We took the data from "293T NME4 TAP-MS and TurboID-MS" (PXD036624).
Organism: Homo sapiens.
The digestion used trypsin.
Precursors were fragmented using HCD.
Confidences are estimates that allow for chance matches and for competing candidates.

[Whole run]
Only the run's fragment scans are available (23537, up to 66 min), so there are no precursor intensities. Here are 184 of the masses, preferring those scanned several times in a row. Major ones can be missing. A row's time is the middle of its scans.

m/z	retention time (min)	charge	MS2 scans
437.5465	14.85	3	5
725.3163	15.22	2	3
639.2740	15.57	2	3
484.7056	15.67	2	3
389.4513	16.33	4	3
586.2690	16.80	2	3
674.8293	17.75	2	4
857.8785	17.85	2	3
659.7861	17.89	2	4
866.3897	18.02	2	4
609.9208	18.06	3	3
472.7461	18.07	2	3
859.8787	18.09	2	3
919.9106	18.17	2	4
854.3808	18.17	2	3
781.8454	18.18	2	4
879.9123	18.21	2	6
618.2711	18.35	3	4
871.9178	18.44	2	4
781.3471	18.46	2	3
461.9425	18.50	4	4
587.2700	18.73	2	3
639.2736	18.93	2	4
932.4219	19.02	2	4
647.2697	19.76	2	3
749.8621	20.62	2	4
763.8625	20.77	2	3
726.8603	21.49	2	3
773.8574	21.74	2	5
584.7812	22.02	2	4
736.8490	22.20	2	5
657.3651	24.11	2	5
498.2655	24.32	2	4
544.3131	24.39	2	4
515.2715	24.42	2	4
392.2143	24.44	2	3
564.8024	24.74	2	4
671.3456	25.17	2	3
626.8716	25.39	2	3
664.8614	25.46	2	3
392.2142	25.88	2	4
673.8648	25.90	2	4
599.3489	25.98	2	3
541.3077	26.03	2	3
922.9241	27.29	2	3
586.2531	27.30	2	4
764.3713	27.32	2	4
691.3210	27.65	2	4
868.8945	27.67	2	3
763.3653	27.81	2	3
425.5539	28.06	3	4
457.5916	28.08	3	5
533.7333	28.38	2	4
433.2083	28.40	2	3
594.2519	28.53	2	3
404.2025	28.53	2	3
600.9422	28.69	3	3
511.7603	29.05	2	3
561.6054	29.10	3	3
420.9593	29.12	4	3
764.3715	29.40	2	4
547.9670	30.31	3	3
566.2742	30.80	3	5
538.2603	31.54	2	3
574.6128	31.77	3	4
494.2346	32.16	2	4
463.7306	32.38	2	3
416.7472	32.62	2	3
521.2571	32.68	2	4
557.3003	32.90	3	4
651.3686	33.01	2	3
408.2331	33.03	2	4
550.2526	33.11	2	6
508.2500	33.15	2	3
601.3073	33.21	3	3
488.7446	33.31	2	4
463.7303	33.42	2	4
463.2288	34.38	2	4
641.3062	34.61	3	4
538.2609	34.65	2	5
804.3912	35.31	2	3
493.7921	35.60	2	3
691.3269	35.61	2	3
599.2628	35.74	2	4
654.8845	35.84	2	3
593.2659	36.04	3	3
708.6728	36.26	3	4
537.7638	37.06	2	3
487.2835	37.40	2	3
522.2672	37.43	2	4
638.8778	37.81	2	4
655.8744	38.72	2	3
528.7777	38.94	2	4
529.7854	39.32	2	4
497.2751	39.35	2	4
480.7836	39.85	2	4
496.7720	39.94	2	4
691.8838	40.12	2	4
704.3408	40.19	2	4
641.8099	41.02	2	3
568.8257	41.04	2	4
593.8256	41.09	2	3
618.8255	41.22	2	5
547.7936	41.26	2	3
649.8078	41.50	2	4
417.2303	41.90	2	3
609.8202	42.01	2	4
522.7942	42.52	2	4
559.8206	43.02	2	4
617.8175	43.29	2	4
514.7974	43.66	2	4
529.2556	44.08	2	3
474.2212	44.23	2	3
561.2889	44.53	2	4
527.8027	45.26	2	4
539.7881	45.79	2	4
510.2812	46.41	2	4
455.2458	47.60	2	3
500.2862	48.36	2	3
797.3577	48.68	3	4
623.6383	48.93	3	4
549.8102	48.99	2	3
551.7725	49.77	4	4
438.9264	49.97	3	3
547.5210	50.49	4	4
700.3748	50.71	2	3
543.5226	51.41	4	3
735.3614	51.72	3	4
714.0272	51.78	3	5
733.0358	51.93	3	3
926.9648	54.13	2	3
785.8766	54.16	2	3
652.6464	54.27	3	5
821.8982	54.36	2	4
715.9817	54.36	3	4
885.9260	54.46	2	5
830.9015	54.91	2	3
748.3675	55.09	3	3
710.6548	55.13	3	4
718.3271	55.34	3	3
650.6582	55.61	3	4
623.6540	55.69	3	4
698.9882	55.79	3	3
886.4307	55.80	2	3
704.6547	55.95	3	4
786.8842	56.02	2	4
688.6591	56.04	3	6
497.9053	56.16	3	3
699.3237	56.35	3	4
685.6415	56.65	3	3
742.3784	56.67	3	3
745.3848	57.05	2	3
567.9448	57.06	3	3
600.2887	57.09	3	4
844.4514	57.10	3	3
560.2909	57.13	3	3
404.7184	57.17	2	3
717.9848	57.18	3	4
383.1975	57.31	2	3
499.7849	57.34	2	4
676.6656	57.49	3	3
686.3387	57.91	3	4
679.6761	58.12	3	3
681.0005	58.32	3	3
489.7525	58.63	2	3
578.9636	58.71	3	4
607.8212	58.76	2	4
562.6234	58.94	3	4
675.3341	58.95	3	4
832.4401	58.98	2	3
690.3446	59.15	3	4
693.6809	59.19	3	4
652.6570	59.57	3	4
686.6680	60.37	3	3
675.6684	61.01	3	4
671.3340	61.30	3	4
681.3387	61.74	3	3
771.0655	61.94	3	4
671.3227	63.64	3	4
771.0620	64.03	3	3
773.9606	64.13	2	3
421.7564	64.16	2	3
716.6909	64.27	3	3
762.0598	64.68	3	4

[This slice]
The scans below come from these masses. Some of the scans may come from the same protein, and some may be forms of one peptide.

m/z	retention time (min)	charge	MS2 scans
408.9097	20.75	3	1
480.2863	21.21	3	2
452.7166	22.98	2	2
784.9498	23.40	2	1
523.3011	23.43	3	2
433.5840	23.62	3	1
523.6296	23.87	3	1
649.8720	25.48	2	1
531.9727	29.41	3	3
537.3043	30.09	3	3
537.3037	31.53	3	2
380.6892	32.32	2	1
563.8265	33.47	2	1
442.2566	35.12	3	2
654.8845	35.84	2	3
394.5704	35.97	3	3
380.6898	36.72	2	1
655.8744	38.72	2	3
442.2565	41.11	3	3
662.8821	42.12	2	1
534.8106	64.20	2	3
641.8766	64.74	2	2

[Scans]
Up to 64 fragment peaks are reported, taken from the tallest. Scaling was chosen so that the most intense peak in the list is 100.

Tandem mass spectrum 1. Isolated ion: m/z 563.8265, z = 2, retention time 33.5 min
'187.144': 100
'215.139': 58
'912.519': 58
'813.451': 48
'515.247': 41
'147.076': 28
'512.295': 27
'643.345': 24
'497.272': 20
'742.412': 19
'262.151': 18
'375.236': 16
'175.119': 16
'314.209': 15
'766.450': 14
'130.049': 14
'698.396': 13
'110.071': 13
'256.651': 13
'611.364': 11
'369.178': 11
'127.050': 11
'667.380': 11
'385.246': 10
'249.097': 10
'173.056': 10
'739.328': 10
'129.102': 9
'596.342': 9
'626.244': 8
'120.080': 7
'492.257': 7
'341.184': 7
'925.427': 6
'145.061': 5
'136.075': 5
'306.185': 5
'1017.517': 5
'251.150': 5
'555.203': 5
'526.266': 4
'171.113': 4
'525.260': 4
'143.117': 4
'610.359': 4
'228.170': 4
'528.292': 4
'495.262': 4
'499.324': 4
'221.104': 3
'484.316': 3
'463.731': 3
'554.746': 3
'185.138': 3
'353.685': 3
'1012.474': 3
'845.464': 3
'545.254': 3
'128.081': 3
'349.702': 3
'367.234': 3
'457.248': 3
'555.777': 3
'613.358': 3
Marked peaks: 187.144 a2; 215.139 b2; 912.519 y9; 813.451 y8; 515.247 y5; 147.076 y1; 643.345 y6; 742.412 y7; 314.209 b3; 130.049 y1-NH3; 369.178 PDGV internal; 385.246 b4; 173.056 DG internal; 341.184 KPD internal; 145.061 DG-CO internal; 171.113 VA internal; 143.117 VA-CO internal; 228.170 VK internal; 484.316 b5; 367.234 b4-H2O
First choice: TLVAVKPDGVQ [secure, 99%]
From: Nucleoside diphosphate kinase, mitochondrial (NME4, O00746)

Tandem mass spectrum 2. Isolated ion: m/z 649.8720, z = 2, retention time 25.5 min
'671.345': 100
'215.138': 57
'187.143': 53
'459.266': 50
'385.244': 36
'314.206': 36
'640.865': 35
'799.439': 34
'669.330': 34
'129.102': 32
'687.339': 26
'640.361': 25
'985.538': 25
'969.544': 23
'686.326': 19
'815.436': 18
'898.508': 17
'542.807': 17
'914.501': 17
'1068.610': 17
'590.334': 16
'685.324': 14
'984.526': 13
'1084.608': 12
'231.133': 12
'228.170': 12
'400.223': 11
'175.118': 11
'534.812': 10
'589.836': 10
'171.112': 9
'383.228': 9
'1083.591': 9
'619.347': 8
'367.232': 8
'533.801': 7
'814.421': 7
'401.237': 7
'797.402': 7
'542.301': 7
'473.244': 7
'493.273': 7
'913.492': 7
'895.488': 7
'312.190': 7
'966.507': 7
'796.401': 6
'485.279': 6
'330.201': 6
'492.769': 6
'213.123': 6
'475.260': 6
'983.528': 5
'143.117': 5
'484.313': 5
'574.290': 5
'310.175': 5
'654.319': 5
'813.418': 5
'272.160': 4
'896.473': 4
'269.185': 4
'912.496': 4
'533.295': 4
Against scan 1, the neutral mass is about 172.09 Da heavier. Shared peaks include that scan's b2, b3, b4 and b5. Moved by the same mass: that scan's y5 to 687.339 (y6 here), y6 to 815.436 (y7 here), y7 to 914.501 (y8 here), y8 to 985.538 (y9 here), y9 to 1084.608 (y10 here).
Marked peaks: 215.138 b2; 187.143 a2; 459.266 y4; 385.244 b4; 314.206 b3; 640.865 p-H2O 2+; 669.330 y6-H2O; 687.339 y6; 985.538 y9; 815.436 y7; 542.807 y10 2+; 914.501 y8; 1084.608 y10; 228.170 VK internal; 175.118 y1; 171.112 VA internal; 367.232 b4-H2O; 533.801 y10-H2O 2+; 493.273 y9 2+; 143.117 VA-CO internal; 484.313 b5; 574.290 y5
First choice: TLVAVKP[+15.9949]DGVQR [uncertain, 55%]; something else [uncertain, 45%]
From: Nucleoside diphosphate kinase, mitochondrial (NME4, O00746), if the peptide is right

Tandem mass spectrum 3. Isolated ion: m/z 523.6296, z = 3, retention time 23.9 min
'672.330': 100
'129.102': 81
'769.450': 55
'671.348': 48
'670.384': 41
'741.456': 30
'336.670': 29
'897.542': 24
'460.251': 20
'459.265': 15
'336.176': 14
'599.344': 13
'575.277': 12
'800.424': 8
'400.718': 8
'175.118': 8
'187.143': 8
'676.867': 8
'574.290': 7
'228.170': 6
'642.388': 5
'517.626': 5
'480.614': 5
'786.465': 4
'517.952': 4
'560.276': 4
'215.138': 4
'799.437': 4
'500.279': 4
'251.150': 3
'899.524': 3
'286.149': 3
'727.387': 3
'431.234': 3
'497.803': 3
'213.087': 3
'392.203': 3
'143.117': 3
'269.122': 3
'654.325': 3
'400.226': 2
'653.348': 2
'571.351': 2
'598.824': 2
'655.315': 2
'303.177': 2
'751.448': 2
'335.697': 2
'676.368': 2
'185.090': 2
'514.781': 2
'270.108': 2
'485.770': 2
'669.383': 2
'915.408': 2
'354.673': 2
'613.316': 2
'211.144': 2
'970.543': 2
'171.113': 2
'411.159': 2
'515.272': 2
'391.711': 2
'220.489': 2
Marked peaks: 672.330 y6; 769.450 b7; 670.384 b6; 741.456 a7; 336.670 y6 2+; 897.542 b8; 460.251 y4; 599.344 b5; 575.277 y5; 800.424 y7; 400.718 y7 2+; 175.118 y1; 187.143 TL-CO internal; 228.170 VK internal; 642.388 a6; 517.626 p-H2O 3+; 480.614 y13 3+; 517.952 p-NH3 3+; 215.138 TL internal; 500.279 b4; 286.149 b2; 497.803 b9 2+; 213.087 PD internal; 392.203 y7-NH3 2+; 143.117 VA-CO internal; 269.122 b2-NH3; 654.325 y6-H2O; 571.351 a5; 655.315 y6-NH3; 751.448 b7-H2O; 335.697 b6 2+; 185.090 PD-CO internal; 270.108 PDG internal; 485.770 y9 2+; 970.543 y9; 171.113 VA internal; 391.711 y7-H2O 2+
First choice: ERTLVAVKPDGVQ[+0.9840]R [favoured, 65%]; something else [outside chance, 35%]
From: Nucleoside diphosphate kinase, mitochondrial (NME4, O00746), if the peptide is right

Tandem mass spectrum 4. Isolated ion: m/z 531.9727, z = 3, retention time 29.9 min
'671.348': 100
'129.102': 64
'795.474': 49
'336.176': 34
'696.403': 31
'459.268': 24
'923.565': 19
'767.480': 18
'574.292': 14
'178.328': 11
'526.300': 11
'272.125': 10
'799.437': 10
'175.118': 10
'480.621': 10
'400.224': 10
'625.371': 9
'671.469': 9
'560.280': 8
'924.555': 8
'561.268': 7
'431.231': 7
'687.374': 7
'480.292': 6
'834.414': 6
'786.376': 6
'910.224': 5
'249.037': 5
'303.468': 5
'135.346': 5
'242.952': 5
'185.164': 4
Marked peaks: 671.348 y6; 795.474 b7; 336.176 y6 2+; 696.403 b6; 459.268 y4; 923.565 b8; 767.480 a7; 574.292 y5; 526.300 b4; 272.125 DGV internal; 799.437 y7; 175.118 y1; 400.224 y7 2+; 625.371 b5
First choice: [+26.0157]-ERTLVAVKPDGVQR [uncertain, 40%]; something else [uncertain, 60%]
From: Nucleoside diphosphate kinase, mitochondrial (NME4, O00746), if the peptide is right

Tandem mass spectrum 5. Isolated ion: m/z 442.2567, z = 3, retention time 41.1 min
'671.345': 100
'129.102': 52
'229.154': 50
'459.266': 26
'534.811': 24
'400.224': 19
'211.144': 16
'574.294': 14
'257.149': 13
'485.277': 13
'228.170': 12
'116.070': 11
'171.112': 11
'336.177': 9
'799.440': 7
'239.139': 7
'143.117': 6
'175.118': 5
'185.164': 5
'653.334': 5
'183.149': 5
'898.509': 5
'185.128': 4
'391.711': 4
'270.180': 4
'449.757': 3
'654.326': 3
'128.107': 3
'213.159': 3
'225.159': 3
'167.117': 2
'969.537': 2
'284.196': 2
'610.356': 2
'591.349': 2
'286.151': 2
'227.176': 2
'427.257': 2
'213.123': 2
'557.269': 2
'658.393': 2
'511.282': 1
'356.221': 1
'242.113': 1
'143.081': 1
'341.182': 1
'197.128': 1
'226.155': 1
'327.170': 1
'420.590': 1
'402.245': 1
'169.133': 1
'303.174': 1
Marked peaks: 671.345 y6; 229.154 a2; 459.266 y4; 534.811 y10 2+; 400.224 y7 2+; 574.294 y5; 257.149 b2; 485.277 y9 2+; 228.170 VK internal; 116.070 a1; 171.112 VA internal; 336.177 y6 2+; 799.440 y7; 239.139 b2-H2O; 143.117 VA-CO internal; 175.118 y1; 185.164 LV-CO internal; 653.334 y6-H2O; 898.509 y8; 391.711 y7-NH3 2+; 270.180 VAV internal; 449.757 y8 2+; 213.159 LV internal; 969.537 y9; 284.196 LVA internal; 591.349 y11 2+; 286.151 y2-NH3; 427.257 b4; 557.269 y5-NH3; 356.221 b3; 341.182 KPD internal; 226.155 KP internal; 327.170 y6-H2O 2+; 402.245 y3; 303.174 y2
First choice: [+42.0106]-TLVAVKPDGVQR [probable, 85%]; something else [outside chance, 15%]
From: Nucleoside diphosphate kinase, mitochondrial (NME4, O00746)

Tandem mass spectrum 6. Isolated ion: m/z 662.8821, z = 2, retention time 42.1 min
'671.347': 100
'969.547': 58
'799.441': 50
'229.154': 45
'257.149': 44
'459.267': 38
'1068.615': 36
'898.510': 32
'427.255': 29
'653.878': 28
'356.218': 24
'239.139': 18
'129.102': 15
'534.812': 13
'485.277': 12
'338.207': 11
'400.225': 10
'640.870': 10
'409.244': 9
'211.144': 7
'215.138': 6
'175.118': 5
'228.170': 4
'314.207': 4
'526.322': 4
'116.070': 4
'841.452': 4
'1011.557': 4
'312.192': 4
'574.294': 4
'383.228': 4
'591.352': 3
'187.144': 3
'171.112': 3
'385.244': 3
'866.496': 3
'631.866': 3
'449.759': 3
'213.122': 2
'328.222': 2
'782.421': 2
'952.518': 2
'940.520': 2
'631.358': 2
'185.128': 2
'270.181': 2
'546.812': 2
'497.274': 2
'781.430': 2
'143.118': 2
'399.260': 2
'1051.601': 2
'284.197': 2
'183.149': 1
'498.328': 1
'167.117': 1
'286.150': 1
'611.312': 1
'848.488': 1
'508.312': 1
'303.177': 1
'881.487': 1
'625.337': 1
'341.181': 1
Same neutral mass as scan 5, at another charge. Shared peaks include scan 5's y7, y7 2+, y8, y8 2+, y9, y9 2+, y10 2+ and y11 2+.
Marked peaks: 671.347 y6; 969.547 y9; 799.441 y7; 229.154 a2; 257.149 b2; 459.267 y4; 1068.615 y10; 898.510 y8; 427.255 b4; 653.878 p-H2O 2+; 356.218 b3; 239.139 b2-H2O; 534.812 y10 2+; 485.277 y9 2+; 338.207 b3-H2O; 400.225 y7 2+; 409.244 b4-H2O; 175.118 y1; 228.170 VK internal; 526.322 b5; 116.070 a1; 574.294 y5; 591.352 y11 2+; 171.112 VA internal; 866.496 b8; 449.759 y8 2+; 328.222 a3; 782.421 y7-NH3; 952.518 y9-NH3; 270.181 VAV internal; 781.430 y7-H2O; 143.118 VA-CO internal; 399.260 a4; 284.197 LVA internal; 498.328 a5; 286.150 y2-NH3; 848.488 b8-H2O; 508.312 b5-H2O; 303.177 y2; 881.487 y8-NH3; 341.181 KPD internal
First choice: [+42.0106]-TLVAVKPDGVQR [uncertain, 60%]; something else [uncertain, 40%]
From: Nucleoside diphosphate kinase, mitochondrial (NME4, O00746), if the peptide is right

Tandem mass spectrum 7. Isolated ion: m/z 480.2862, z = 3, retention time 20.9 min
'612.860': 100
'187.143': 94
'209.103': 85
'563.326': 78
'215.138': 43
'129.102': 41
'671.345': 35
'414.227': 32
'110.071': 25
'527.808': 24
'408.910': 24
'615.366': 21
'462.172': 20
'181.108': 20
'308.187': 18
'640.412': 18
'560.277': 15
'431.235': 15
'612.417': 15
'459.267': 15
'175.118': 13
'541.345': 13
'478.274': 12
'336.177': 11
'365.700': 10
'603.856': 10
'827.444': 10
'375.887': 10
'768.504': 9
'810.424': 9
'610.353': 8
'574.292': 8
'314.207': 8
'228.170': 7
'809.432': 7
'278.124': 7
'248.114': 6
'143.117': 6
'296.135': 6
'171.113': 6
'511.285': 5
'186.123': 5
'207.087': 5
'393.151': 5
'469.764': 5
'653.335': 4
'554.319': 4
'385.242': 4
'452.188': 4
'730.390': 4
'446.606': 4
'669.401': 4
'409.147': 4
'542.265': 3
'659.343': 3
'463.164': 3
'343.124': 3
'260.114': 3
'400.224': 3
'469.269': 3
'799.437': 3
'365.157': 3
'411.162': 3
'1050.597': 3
Relative to scan 1, the neutral mass is about 312.20 Da heavier. Recurring here: scan 1's b2, b3 and b4. Shifted by that mass: that scan's y5 to 827.444 (y7 here).
Marked peaks: 612.860 y11 2+; 187.143 a2; 563.326 y10 2+; 215.138 b2; 414.227 y7 2+; 527.808 y9 2+; 408.910 y11 3+; 615.366 y5; 308.187 y5 2+; 175.118 y1; 478.274 y8 2+; 365.700 y6 2+; 603.856 y11-H2O 2+; 827.444 y7; 375.887 y10 3+; 810.424 y7-NH3; 314.207 b3; 228.170 VK internal; 809.432 y7-H2O; 143.117 VA-CO internal; 171.113 VA internal; 469.764 y8-NH3 2+; 653.335 PDGVQR internal; 554.319 y10-H2O 2+; 385.242 b4; 730.390 y6; 446.606 y12 3+; 669.401 y12 2+; 469.269 y8-H2O 2+
First choice: TLVAVKPDGVQRR [secure, 99%]
From: Nucleoside diphosphate kinase, mitochondrial (NME4, O00746)

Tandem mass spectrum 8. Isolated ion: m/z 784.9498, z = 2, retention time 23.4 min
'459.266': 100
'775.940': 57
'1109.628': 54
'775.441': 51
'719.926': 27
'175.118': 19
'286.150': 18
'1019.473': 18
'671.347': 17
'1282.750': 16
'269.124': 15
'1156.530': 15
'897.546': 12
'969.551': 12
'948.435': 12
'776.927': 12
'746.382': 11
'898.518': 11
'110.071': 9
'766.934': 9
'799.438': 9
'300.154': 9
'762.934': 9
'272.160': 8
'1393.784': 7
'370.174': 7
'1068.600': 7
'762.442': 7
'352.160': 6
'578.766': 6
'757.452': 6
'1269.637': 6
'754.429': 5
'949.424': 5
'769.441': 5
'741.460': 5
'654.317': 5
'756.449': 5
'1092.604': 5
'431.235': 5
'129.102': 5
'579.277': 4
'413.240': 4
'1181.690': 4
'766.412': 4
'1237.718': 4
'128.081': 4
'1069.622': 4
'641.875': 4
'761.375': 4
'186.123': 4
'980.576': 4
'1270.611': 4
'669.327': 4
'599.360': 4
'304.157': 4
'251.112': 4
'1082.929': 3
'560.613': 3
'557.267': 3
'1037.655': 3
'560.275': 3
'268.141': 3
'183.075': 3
Marked peaks: 459.266 y4; 775.940 p-NH3 2+; 1109.628 b10; 775.441 p-H2O 2+; 719.926 y13 2+; 175.118 y1; 286.150 b2; 671.347 y6; 1282.750 y12; 269.124 b2-NH3; 897.546 b8; 969.551 y9; 898.518 y8; 799.438 y7; 1393.784 b13; 370.174 b3-NH3; 1068.600 y10; 654.317 y6-NH3; 1092.604 b10-NH3; 1181.690 y11; 641.875 y12 2+; 599.360 b5; 557.267 y5-NH3; 268.141 b2-H2O
First choice: ERTLVAVKPDGVQR at M+1 [secure, 99%]
From: Nucleoside diphosphate kinase, mitochondrial (NME4, O00746)

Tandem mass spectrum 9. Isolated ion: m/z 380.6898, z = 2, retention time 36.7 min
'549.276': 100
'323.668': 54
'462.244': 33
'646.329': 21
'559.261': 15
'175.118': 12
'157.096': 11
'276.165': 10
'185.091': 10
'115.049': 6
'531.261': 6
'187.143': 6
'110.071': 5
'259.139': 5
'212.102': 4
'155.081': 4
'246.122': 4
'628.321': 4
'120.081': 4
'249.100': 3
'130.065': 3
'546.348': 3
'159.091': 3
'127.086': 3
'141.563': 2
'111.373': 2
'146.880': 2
Marked peaks: 549.276 y4; 323.668 y5 2+; 462.244 y3; 646.329 y5; 175.118 y1; 157.096 PS-CO internal; 276.165 y2; 185.091 PS internal; 115.049 b2; 531.261 y4-H2O; 259.139 y2-NH3; 212.102 b3; 155.081 GP internal; 628.321 y5-H2O; 159.091 immonium W; 127.086 GP-CO internal
First choice: GGPSWTR [secure, 99%]
From: Nucleoside diphosphate kinase, mitochondrial (NME4, O00746)

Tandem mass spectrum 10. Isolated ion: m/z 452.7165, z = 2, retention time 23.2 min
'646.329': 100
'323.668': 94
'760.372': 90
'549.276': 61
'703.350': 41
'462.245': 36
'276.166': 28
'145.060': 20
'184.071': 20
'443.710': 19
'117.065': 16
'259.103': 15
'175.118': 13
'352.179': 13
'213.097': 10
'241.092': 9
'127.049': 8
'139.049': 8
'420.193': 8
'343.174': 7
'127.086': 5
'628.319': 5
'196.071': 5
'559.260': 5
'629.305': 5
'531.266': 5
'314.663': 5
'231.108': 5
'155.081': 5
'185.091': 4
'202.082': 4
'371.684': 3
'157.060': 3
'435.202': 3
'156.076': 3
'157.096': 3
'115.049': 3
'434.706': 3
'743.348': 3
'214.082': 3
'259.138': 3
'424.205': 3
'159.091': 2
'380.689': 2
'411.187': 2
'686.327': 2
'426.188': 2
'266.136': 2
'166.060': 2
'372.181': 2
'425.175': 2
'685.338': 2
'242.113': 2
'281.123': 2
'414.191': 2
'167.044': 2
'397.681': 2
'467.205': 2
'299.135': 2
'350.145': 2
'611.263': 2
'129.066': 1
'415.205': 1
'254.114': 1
Compared with scan 9, this peptide measures about 144.05 Da heavier. Recurring here: scan 9's y1, y2, y3, y4, y5 and y5 2+. Shifted by that mass: that scan's b2 to 259.103 (b4 here).
Marked peaks: 646.329 y5; 323.668 y5 2+; 760.372 y7; 549.276 y4; 703.350 y6; 462.245 y3; 276.166 y2; 145.060 b2; 184.071 b3-H2O; 443.710 p-H2O 2+; 117.065 a2; 259.103 b4; 175.118 y1; 352.179 y6 2+; 241.092 b4-H2O; 127.049 b2-H2O; 343.174 y6-H2O 2+; 127.086 GP-CO internal; 628.319 y5-H2O; 629.305 y5-NH3; 531.266 y4-H2O; 314.663 y5-H2O 2+; 231.108 a4; 155.081 GP internal; 185.091 PS internal; 202.082 b3; 371.684 y7-H2O 2+; 157.096 PS-CO internal; 115.049 GG internal; 743.348 y7-NH3; 259.138 y2-NH3; 424.205 y8 2+; 159.091 immonium W; 380.689 y7 2+; 686.327 y6-NH3; 266.136 y4-H2O 2+; 425.175 b6-H2O; 685.338 y6-H2O; 242.113 GPS internal; 299.135 SGGP internal; 415.205 y8-H2O 2+
First choice: GSGGPSWTR [secure, 99%]
From: Nucleoside diphosphate kinase, mitochondrial (NME4, O00746)

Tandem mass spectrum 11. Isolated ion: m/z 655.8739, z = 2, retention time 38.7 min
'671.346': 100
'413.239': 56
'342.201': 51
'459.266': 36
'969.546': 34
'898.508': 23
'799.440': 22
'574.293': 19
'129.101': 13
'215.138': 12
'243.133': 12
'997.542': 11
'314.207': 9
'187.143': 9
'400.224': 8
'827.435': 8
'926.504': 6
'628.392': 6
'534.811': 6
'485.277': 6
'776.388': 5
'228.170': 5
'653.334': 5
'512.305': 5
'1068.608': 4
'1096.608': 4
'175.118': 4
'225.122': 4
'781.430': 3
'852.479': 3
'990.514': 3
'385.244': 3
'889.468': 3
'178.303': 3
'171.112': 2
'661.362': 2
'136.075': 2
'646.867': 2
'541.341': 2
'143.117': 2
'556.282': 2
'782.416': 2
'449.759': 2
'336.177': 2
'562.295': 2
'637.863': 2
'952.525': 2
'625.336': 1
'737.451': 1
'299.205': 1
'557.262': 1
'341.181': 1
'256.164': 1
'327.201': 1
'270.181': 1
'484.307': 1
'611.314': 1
Against scan 5, this peptide measures about 14.02 Da lighter. Recurring here: that scan's y6 2+, y7, y7 2+, y8, y8 2+, y9, y9 2+ and y10 2+. Moved by the same mass: scan 5's b2 to 243.133, b3 to 342.201, b4 to 413.239.
Marked peaks: 671.346 y6; 413.239 b4; 342.201 b3; 459.266 y4; 969.546 y9; 898.508 y8; 799.440 y7; 574.293 y5; 215.138 a2; 243.133 b2; 314.207 a3; 400.224 y7 2+; 534.811 y10 2+; 485.277 y9 2+; 228.170 VK internal; 653.334 y6-H2O; 512.305 b5; 1068.608 y10; 175.118 y1; 225.122 b2-H2O; 781.430 y7-H2O; 852.479 b8; 385.244 a4; 171.112 VA internal; 646.867 p-H2O 2+; 143.117 VA-CO internal; 556.282 y5-H2O; 782.416 y7-NH3; 449.759 y8 2+; 336.177 y6 2+; 952.525 y9-NH3; 737.451 b7; 299.205 AVK internal; 557.262 y5-NH3; 341.181 KPD internal; 270.181 VAV internal
First choice: [+27.9949]-TLVAVKPDGVQR [probable, 90%]
From: Nucleoside diphosphate kinase, mitochondrial (NME4, O00746)

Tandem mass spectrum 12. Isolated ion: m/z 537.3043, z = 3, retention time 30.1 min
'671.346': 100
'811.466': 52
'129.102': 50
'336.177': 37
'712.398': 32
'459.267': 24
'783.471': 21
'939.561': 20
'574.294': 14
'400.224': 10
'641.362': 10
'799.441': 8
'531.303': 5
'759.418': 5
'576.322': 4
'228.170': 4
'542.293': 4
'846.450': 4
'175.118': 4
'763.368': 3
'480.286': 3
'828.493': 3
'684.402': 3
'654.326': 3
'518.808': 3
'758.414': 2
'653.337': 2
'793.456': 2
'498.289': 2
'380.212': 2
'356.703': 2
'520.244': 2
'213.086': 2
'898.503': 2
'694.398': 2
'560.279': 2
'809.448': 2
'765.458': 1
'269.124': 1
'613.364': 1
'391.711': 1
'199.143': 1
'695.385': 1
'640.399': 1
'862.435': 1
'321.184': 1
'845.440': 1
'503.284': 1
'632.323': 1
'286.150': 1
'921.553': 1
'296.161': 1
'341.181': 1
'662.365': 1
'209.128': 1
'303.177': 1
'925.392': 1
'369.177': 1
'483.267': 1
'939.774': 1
Marked peaks: 671.346 y6; 811.466 b7; 336.177 y6 2+; 712.398 b6; 459.267 y4; 783.471 a7; 939.561 b8; 574.294 y5; 400.224 y7 2+; 641.362 b5; 799.441 y7; 531.303 p-H2O 3+; 576.322 b10 2+; 228.170 VK internal; 542.293 b4; 175.118 y1; 480.286 y13 3+; 684.402 a6; 518.808 b9 2+; 653.337 y6-H2O; 793.456 b7-H2O; 356.703 b6 2+; 213.086 PD internal; 898.503 y8; 613.364 a5; 391.711 y7-NH3 2+; 321.184 b5 2+; 286.150 y2-NH3; 921.553 b8-H2O; 341.181 KPD internal; 303.177 y2; 369.177 PDGV internal
First choice: [+42.0106]-ERTLVAVKPDGVQR [outside chance, 25%]; something else [favoured, 75%]
From: Nucleoside diphosphate kinase, mitochondrial (NME4, O00746), if the peptide is right

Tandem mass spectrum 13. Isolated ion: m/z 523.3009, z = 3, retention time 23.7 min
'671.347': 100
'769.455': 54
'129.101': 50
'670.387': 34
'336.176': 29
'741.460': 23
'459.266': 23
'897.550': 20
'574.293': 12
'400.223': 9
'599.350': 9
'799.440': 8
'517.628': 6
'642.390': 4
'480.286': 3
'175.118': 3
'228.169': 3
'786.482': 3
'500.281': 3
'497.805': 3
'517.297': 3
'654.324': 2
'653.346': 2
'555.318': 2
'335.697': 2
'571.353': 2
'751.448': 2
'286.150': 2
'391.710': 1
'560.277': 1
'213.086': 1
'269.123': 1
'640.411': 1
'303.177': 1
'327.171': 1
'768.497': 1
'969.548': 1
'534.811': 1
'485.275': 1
Against scan 5, this peptide measures about 243.13 Da heavier. The peaks in common include scan 5's y5, y6, y6 2+, y7, y7 2+, y9, y9 2+ and y10 2+. Shifted by that mass: that scan's b2 to 500.281 (b4 here), b3 to 599.350 (b5 here), b4 to 670.387 (b6 here).
Marked peaks: 671.347 y6; 769.455 b7; 670.387 b6; 336.176 y6 2+; 741.460 a7; 459.266 y4; 897.550 b8; 574.293 y5; 400.223 y7 2+; 599.350 b5; 799.440 y7; 517.628 p-NH3 3+; 642.390 a6; 480.286 y13 3+; 175.118 y1; 228.169 VK internal; 500.281 b4; 497.805 b9 2+; 517.297 p-H2O 3+; 654.324 y6-NH3; 555.318 b10 2+; 335.697 b6 2+; 571.353 a5; 751.448 b7-H2O; 286.150 b2; 391.710 y7-NH3 2+; 213.086 PD internal; 269.123 b2-NH3; 303.177 y2; 327.171 y6-H2O 2+; 969.548 y9; 534.811 y10 2+; 485.275 y9 2+
First choice: ERTLVAVKPDGVQR [secure, 99%]
From: Nucleoside diphosphate kinase, mitochondrial (NME4, O00746)

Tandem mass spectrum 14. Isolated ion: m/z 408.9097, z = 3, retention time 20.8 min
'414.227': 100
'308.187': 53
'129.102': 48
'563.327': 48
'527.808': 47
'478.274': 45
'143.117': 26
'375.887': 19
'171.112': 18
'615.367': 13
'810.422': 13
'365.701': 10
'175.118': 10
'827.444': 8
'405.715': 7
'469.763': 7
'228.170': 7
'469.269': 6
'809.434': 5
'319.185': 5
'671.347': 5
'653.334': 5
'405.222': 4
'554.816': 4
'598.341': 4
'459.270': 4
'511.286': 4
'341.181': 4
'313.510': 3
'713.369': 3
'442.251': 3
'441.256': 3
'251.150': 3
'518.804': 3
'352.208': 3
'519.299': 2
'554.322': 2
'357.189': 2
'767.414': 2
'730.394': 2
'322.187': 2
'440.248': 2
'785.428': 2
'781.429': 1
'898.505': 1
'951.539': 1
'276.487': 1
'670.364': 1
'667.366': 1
Compared with scan 7, this peptide measures about 214.13 Da lighter. Recurring here: that scan's y6, y6 2+, y7, y7 2+, y8 2+, y9 2+, y10 2+ and y10 3+. Shifted by that mass: that scan's b4 to 171.112 (b2 here).
Marked peaks: 414.227 y7 2+; 308.187 y5 2+; 563.327 y10 2+; 527.808 y9 2+; 478.274 y8 2+; 143.117 a2; 375.887 y10 3+; 171.112 b2; 615.367 y5; 810.422 y7-NH3; 365.701 y6 2+; 175.118 y1; 827.444 y7; 405.715 y7-NH3 2+; 469.763 y8-NH3 2+; 228.170 VK internal; 469.269 y8-H2O 2+; 809.434 y7-H2O; 319.185 y8 3+; 653.334 PDGVQR internal; 405.222 y7-H2O 2+; 554.816 y10-NH3 2+; 598.341 y5-NH3; 341.181 KPD internal; 713.369 y6-NH3; 442.251 y3-NH3; 441.256 GVQR internal; 518.804 y9-H2O 2+; 352.208 y9 3+; 519.299 y9-NH3 2+; 554.322 y10-H2O 2+; 357.189 y6-NH3 2+; 730.394 y6; 440.248 VKPD internal
First choice: VAVKPDGVQRR [secure, 99%]
From: Nucleoside diphosphate kinase, mitochondrial (NME4, O00746)

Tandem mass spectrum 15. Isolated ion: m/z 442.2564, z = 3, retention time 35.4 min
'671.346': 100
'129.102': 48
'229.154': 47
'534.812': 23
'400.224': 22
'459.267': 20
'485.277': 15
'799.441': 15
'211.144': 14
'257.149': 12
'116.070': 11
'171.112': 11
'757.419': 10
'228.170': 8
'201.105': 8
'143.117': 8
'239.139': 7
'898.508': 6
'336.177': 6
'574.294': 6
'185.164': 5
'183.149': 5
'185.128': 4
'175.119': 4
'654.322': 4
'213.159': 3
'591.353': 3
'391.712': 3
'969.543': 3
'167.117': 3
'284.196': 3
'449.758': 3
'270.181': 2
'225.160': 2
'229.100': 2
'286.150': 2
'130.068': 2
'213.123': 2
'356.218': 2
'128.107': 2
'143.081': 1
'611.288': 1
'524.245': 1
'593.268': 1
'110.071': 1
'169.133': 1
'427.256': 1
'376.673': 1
Same precursor as scan 5, but 6 min earlier. Shared peaks include scan 5's y7, y7 2+, y8, y8 2+, y9, y9 2+, y10 2+ and y11 2+.
Marked peaks: 671.346 y6; 229.154 a2; 534.812 y10 2+; 400.224 y7 2+; 459.267 y4; 485.277 y9 2+; 799.441 y7; 257.149 b2; 116.070 a1; 171.112 VA internal; 228.170 VK internal; 143.117 VA-CO internal; 239.139 b2-H2O; 898.508 y8; 336.177 y6 2+; 574.294 y5; 185.164 LV-CO internal; 175.119 y1; 654.322 y6-NH3; 213.159 LV internal; 591.353 y11 2+; 391.712 y7-NH3 2+; 969.543 y9; 284.196 LVA internal; 449.758 y8 2+; 270.181 VAV internal; 286.150 y2-NH3; 356.218 b3; 427.256 b4
First choice: [+42.0106]-TLVAVKPDGVQR [favoured, 80%]; something else [outside chance, 20%]
From: Nucleoside diphosphate kinase, mitochondrial (NME4, O00746), if the peptide is right

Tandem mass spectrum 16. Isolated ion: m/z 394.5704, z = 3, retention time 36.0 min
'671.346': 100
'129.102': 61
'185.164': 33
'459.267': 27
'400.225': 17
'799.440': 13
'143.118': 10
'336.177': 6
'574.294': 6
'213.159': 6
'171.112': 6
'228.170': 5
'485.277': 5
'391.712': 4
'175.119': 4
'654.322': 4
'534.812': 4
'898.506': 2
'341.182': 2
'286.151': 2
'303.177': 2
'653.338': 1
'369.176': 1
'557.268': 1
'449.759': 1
Against scan 13, the neutral mass is about 386.19 Da lighter. Shared peaks include that scan's y4, y5, y6, y6 2+, y7, y7 2+, y9 2+ and y10 2+. Moved by the same mass: that scan's b5 to 213.159 (b2 here).
Marked peaks: 671.346 y6; 185.164 a2; 459.267 y4; 400.225 y7 2+; 799.440 y7; 143.118 VA-CO internal; 336.177 y6 2+; 574.294 y5; 213.159 b2; 171.112 VA internal; 228.170 VK internal; 485.277 y9 2+; 391.712 y7-NH3 2+; 175.119 y1; 654.322 y6-NH3; 534.812 y10 2+; 898.506 y8; 341.182 KPD internal; 286.151 y2-NH3; 303.177 y2; 653.338 y6-H2O; 369.176 PDGV internal; 557.268 y5-NH3; 449.759 y8 2+
First choice: LVAVKPDGVQR [secure, 99%]
From: Nucleoside diphosphate kinase, mitochondrial (NME4, O00746)

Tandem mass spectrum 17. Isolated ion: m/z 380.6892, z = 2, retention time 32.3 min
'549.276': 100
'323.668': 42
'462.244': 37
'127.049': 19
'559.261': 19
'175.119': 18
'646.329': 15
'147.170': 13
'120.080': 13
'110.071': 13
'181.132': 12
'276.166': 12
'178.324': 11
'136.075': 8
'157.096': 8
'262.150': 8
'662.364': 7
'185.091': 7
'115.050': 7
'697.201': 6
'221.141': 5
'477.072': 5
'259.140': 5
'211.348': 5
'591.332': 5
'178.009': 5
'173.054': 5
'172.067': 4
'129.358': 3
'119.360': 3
The same precursor as scan 9, but 4 min earlier. Shared peaks include scan 9's b2, y1, y2, y3, y4, y5 and y5 2+.
Marked peaks: 549.276 y4; 323.668 y5 2+; 462.244 y3; 175.119 y1; 646.329 y5; 276.166 y2; 157.096 PS-CO internal; 185.091 PS internal; 115.050 b2; 259.140 y2-NH3
First choice: GGPSWTR [secure, 99%]
From: Nucleoside diphosphate kinase, mitochondrial (NME4, O00746)

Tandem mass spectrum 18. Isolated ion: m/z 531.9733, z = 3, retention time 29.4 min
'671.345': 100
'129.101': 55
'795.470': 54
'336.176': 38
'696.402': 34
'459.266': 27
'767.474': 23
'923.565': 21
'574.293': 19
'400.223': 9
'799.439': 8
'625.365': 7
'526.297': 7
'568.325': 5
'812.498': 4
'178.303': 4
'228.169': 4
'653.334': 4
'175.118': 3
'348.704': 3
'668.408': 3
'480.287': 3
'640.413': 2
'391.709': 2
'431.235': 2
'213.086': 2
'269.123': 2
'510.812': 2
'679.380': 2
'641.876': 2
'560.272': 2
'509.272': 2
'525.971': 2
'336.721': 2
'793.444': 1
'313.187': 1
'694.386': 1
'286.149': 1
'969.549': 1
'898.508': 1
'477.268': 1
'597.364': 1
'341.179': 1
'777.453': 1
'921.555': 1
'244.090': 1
Relative to scan 13, this peptide measures about 26.02 Da heavier. Shared peaks include scan 13's y4, y5, y6, y6 2+, y7, y7 2+, y9 and y13 3+. Shifted by that mass, divided by the ion's charge: scan 13's b4 to 526.297, b5 to 625.365, b6 to 696.402, b6 2+ to 348.704, b7 to 795.470.
Marked peaks: 671.345 y6; 795.470 b7; 336.176 y6 2+; 696.402 b6; 459.266 y4; 767.474 a7; 923.565 b8; 574.293 y5; 400.223 y7 2+; 799.439 y7; 625.365 b5; 526.297 b4; 568.325 b10 2+; 228.169 VK internal; 653.334 y6-H2O; 175.118 y1; 348.704 b6 2+; 668.408 a6; 480.287 y13 3+; 391.709 y7-NH3 2+; 213.086 PD internal; 510.812 b9 2+; 679.380 b6-NH3; 641.876 y12 2+; 509.272 b4-NH3; 525.971 p-H2O 3+; 313.187 b5 2+; 286.149 y2-NH3; 969.549 y9; 898.508 y8; 341.179 KPD internal; 777.453 b7-H2O
First choice: [+26.0157]-ERTLVAVKPDGVQR [uncertain, 60%]; something else [uncertain, 40%]
From: Nucleoside diphosphate kinase, mitochondrial (NME4, O00746), if the peptide is right

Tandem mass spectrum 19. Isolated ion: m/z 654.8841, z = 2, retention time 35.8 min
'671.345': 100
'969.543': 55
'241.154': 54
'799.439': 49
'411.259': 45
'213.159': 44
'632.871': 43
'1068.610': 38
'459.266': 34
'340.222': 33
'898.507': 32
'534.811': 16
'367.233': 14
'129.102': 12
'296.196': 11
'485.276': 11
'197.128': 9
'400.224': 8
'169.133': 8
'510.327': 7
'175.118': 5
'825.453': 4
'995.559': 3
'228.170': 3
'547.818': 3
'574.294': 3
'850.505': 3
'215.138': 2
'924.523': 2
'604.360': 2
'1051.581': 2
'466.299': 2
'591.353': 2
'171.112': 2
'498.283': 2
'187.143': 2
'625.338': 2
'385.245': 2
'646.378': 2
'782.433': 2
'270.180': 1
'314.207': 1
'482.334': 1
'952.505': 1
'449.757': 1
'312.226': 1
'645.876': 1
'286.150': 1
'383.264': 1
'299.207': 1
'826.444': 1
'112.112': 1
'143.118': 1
Compared with scan 11, this peptide measures about 1.98 Da lighter. The peaks in common include scan 11's y7, y7 2+, y8, y8 2+, y9, y9 2+, y10 and y10 2+. Moved by the same mass: that scan's b2 to 241.154, b3 to 340.222, b4 to 411.259, b5 to 510.327, b8 to 850.505.
Marked peaks: 671.345 y6; 969.543 y9; 241.154 b2; 799.439 y7; 411.259 b4; 213.159 a2; 1068.610 y10; 459.266 y4; 340.222 b3; 898.507 y8; 534.811 y10 2+; 485.276 y9 2+; 400.224 y7 2+; 510.327 b5; 175.118 y1; 228.170 VK internal; 574.294 y5; 850.505 b8; 1051.581 y10-NH3; 591.353 y11 2+; 171.112 VA internal; 646.378 p-H2O 2+ 13C; 270.180 VAV internal; 482.334 a5; 449.757 y8 2+; 312.226 a3; 645.876 p-H2O 2+; 286.150 y2-NH3; 383.264 a4; 299.207 AVK internal; 143.118 VA-CO internal
First choice: [+26.0157]-TLVAVKPDGVQR [favoured, 75%]; something else [outside chance, 25%]
From: Nucleoside diphosphate kinase, mitochondrial (NME4, O00746), if the peptide is right

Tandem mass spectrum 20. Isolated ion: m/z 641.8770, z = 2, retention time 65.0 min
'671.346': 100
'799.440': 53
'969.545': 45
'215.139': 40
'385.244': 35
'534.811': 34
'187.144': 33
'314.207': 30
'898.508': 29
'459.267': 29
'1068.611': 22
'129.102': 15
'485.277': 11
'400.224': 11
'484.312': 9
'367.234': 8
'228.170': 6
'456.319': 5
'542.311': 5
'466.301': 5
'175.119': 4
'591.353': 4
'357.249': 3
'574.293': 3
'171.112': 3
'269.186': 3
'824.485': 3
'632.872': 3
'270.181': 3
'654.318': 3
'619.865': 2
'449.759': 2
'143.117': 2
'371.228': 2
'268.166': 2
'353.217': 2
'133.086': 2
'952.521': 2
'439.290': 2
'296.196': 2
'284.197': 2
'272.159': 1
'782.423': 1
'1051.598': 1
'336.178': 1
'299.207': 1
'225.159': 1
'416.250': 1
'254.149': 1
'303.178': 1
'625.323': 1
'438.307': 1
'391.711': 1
Relative to scan 11, this peptide measures about 27.99 Da lighter. The peaks in common include that scan's y7, y7 2+, y8, y8 2+, y9, y9 2+, y10 and y10 2+. Shifted by that mass: that scan's b2 to 215.139, b3 to 314.207, b4 to 385.244, b5 to 484.312, b8 to 824.485.
Marked peaks: 671.346 y6; 799.440 y7; 969.545 y9; 215.139 b2; 385.244 b4; 534.811 y10 2+; 187.144 a2; 314.207 b3; 898.508 y8; 459.267 y4; 1068.611 y10; 485.277 y9 2+; 400.224 y7 2+; 484.312 b5; 367.234 b4-H2O; 228.170 VK internal; 456.319 a5; 466.301 b5-H2O; 175.119 y1; 591.353 y11 2+; 357.249 a4; 574.293 y5; 171.112 VA internal; 824.485 b8; 632.872 p-H2O 2+; 270.181 VAV internal; 654.318 y6-NH3; 449.759 y8 2+; 143.117 VA-CO internal; 952.521 y9-NH3; 296.196 b3-H2O; 284.197 LVA internal; 336.178 y6 2+; 299.207 AVK internal; 303.178 y2; 391.711 y7-NH3 2+
First choice: TLVAVKPDGVQR [secure, 99%]
From: Nucleoside diphosphate kinase, mitochondrial (NME4, O00746)

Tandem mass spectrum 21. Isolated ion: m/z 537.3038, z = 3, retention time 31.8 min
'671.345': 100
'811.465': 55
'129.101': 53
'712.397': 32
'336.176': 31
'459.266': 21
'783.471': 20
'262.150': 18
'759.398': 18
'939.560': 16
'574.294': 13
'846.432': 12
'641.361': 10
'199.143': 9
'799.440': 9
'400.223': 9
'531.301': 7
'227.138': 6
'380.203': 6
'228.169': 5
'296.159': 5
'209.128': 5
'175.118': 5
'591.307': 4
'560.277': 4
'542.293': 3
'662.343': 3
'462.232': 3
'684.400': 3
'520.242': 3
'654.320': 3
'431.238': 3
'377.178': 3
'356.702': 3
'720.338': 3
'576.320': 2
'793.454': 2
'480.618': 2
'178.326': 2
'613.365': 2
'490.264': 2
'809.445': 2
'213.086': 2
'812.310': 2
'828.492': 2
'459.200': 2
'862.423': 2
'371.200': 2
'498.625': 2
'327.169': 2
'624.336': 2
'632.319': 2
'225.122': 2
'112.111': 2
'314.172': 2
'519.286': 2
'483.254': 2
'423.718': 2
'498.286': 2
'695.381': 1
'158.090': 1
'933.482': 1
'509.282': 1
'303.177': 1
Marked peaks: 671.345 y6; 811.465 b7; 712.397 b6; 336.176 y6 2+; 459.266 y4; 783.471 a7; 939.560 b8; 574.294 y5; 641.361 b5; 799.440 y7; 400.223 y7 2+; 531.301 p-H2O 3+; 228.169 VK internal; 175.118 y1; 542.293 b4; 684.400 a6; 654.320 y6-NH3; 356.702 b6 2+; 576.320 b10 2+; 793.454 b7-H2O; 613.365 a5; 213.086 PD internal; 327.169 y6-H2O 2+; 624.336 b5-NH3; 158.090 y1-NH3; 303.177 y2
First choice: [+42.0106]-ERTLVAVKPDGVQR [uncertain, 50%]; something else [uncertain, 50%]
From: Nucleoside diphosphate kinase, mitochondrial (NME4, O00746), if the peptide is right

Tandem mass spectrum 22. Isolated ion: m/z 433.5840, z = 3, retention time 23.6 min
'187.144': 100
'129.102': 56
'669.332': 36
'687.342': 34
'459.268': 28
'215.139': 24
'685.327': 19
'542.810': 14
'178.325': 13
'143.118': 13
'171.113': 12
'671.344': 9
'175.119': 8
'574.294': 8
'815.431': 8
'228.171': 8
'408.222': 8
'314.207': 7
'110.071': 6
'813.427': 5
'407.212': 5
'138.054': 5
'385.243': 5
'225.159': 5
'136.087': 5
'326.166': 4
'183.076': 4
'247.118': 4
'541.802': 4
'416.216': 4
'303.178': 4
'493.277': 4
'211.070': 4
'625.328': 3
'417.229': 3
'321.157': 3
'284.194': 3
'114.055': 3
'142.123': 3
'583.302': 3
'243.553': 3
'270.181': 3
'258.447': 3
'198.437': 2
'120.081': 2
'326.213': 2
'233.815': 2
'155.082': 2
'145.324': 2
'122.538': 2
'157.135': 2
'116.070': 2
Compared with scan 20, this peptide measures about 15.99 Da heavier. The peaks in common include that scan's b2, b3, b4, y1, y2, y4 and y5. Moved by the same mass, divided by the ion's charge: that scan's y6 to 687.342, y7 to 815.431, y7 2+ to 408.222, y9 2+ to 493.277, y10 2+ to 542.810.
Marked peaks: 187.144 a2; 669.332 y6-H2O; 687.342 y6; 459.268 y4; 215.139 b2; 542.810 y10 2+; 143.118 VA-CO internal; 171.113 VA internal; 175.119 y1; 574.294 y5; 815.431 y7; 228.171 VK internal; 408.222 y7 2+; 314.207 b3; 385.243 b4; 303.178 y2; 493.277 y9 2+; 270.181 VAV internal
First choice: TLVAVKP[+15.9949]DGVQR [favoured, 75%]; something else [outside chance, 25%]
From: Nucleoside diphosphate kinase, mitochondrial (NME4, O00746), if the peptide is right

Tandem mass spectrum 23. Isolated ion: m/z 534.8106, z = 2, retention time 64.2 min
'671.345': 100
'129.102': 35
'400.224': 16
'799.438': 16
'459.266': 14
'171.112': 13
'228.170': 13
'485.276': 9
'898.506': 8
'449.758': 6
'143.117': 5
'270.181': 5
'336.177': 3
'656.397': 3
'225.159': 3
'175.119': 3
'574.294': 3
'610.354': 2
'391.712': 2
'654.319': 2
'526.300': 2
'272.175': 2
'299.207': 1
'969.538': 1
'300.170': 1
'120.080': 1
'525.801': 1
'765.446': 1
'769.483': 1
Relative to scan 16, this peptide measures about 113.08 Da lighter. Shared peaks include scan 16's y5, y6, y6 2+, y7, y7 2+, y8, y8 2+ and y9 2+.
Marked peaks: 671.345 y6; 400.224 y7 2+; 799.438 y7; 459.266 y4; 171.112 b2; 228.170 VK internal; 485.276 y9 2+; 898.506 y8; 449.758 y8 2+; 143.117 a2; 270.181 b3; 336.177 y6 2+; 175.119 y1; 574.294 y5; 610.354 b6; 391.712 y7-NH3 2+; 654.319 y6-NH3; 526.300 p-NH3 2+; 299.207 AVK internal; 969.538 y9; 525.801 p-H2O 2+
First choice: VAVKPDGVQR [secure, 99%]
From: Nucleoside diphosphate kinase, mitochondrial (NME4, O00746)

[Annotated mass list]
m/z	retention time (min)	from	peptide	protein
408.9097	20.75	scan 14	VAVKPDGVQRR	NME4
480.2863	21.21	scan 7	TLVAVKPDGVQRR	NME4
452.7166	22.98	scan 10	GSGGPSWTR	NME4
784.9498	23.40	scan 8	ERTLVAVKPDGVQR at M+1	NME4
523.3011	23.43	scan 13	ERTLVAVKPDGVQR	NME4
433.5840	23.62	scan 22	TLVAVKP[+15.9949]DGVQR (uncertain)	NME4, if the peptide is right
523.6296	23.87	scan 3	ERTLVAVKPDGVQ[+0.9840]R (uncertain)	NME4, if the peptide is right
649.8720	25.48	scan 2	TLVAVKP[+15.9949]DGVQR (uncertain)	NME4, if the peptide is right
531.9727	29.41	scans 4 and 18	[+26.0157]-ERTLVAVKPDGVQR (uncertain)	NME4, if the peptide is right
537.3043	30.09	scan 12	[+42.0106]-ERTLVAVKPDGVQR (only a guess)	NME4, if the peptide is right
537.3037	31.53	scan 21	[+42.0106]-ERTLVAVKPDGVQR (only a guess)	NME4, if the peptide is right
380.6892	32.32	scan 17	GGPSWTR	NME4
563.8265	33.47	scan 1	TLVAVKPDGVQ	NME4
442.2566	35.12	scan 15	[+42.0106]-TLVAVKPDGVQR (uncertain)	NME4, if the peptide is right
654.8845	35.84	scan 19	[+26.0157]-TLVAVKPDGVQR (uncertain)	NME4, if the peptide is right
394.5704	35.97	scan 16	LVAVKPDGVQR	NME4
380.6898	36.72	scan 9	GGPSWTR	NME4
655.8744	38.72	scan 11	[+27.9949]-TLVAVKPDGVQR	NME4
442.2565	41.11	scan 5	[+42.0106]-TLVAVKPDGVQR	NME4
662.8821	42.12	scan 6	[+42.0106]-TLVAVKPDGVQR (uncertain)	NME4, if the peptide is right
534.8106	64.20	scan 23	VAVKPDGVQR	NME4
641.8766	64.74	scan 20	TLVAVKPDGVQR	NME4

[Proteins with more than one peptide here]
- Scans 1, 5, 7, 8, 9, 10, 11, 13, 14, 16, 17, 20 and 23: 9 peptides of Nucleoside diphosphate kinase, mitochondrial (NME4, O00746). These scans cover residues 29-52 of its 187 residues. Scans 2, 3, 4, 6, 12, 15, 18, 19, 21 and 22 may belong here too.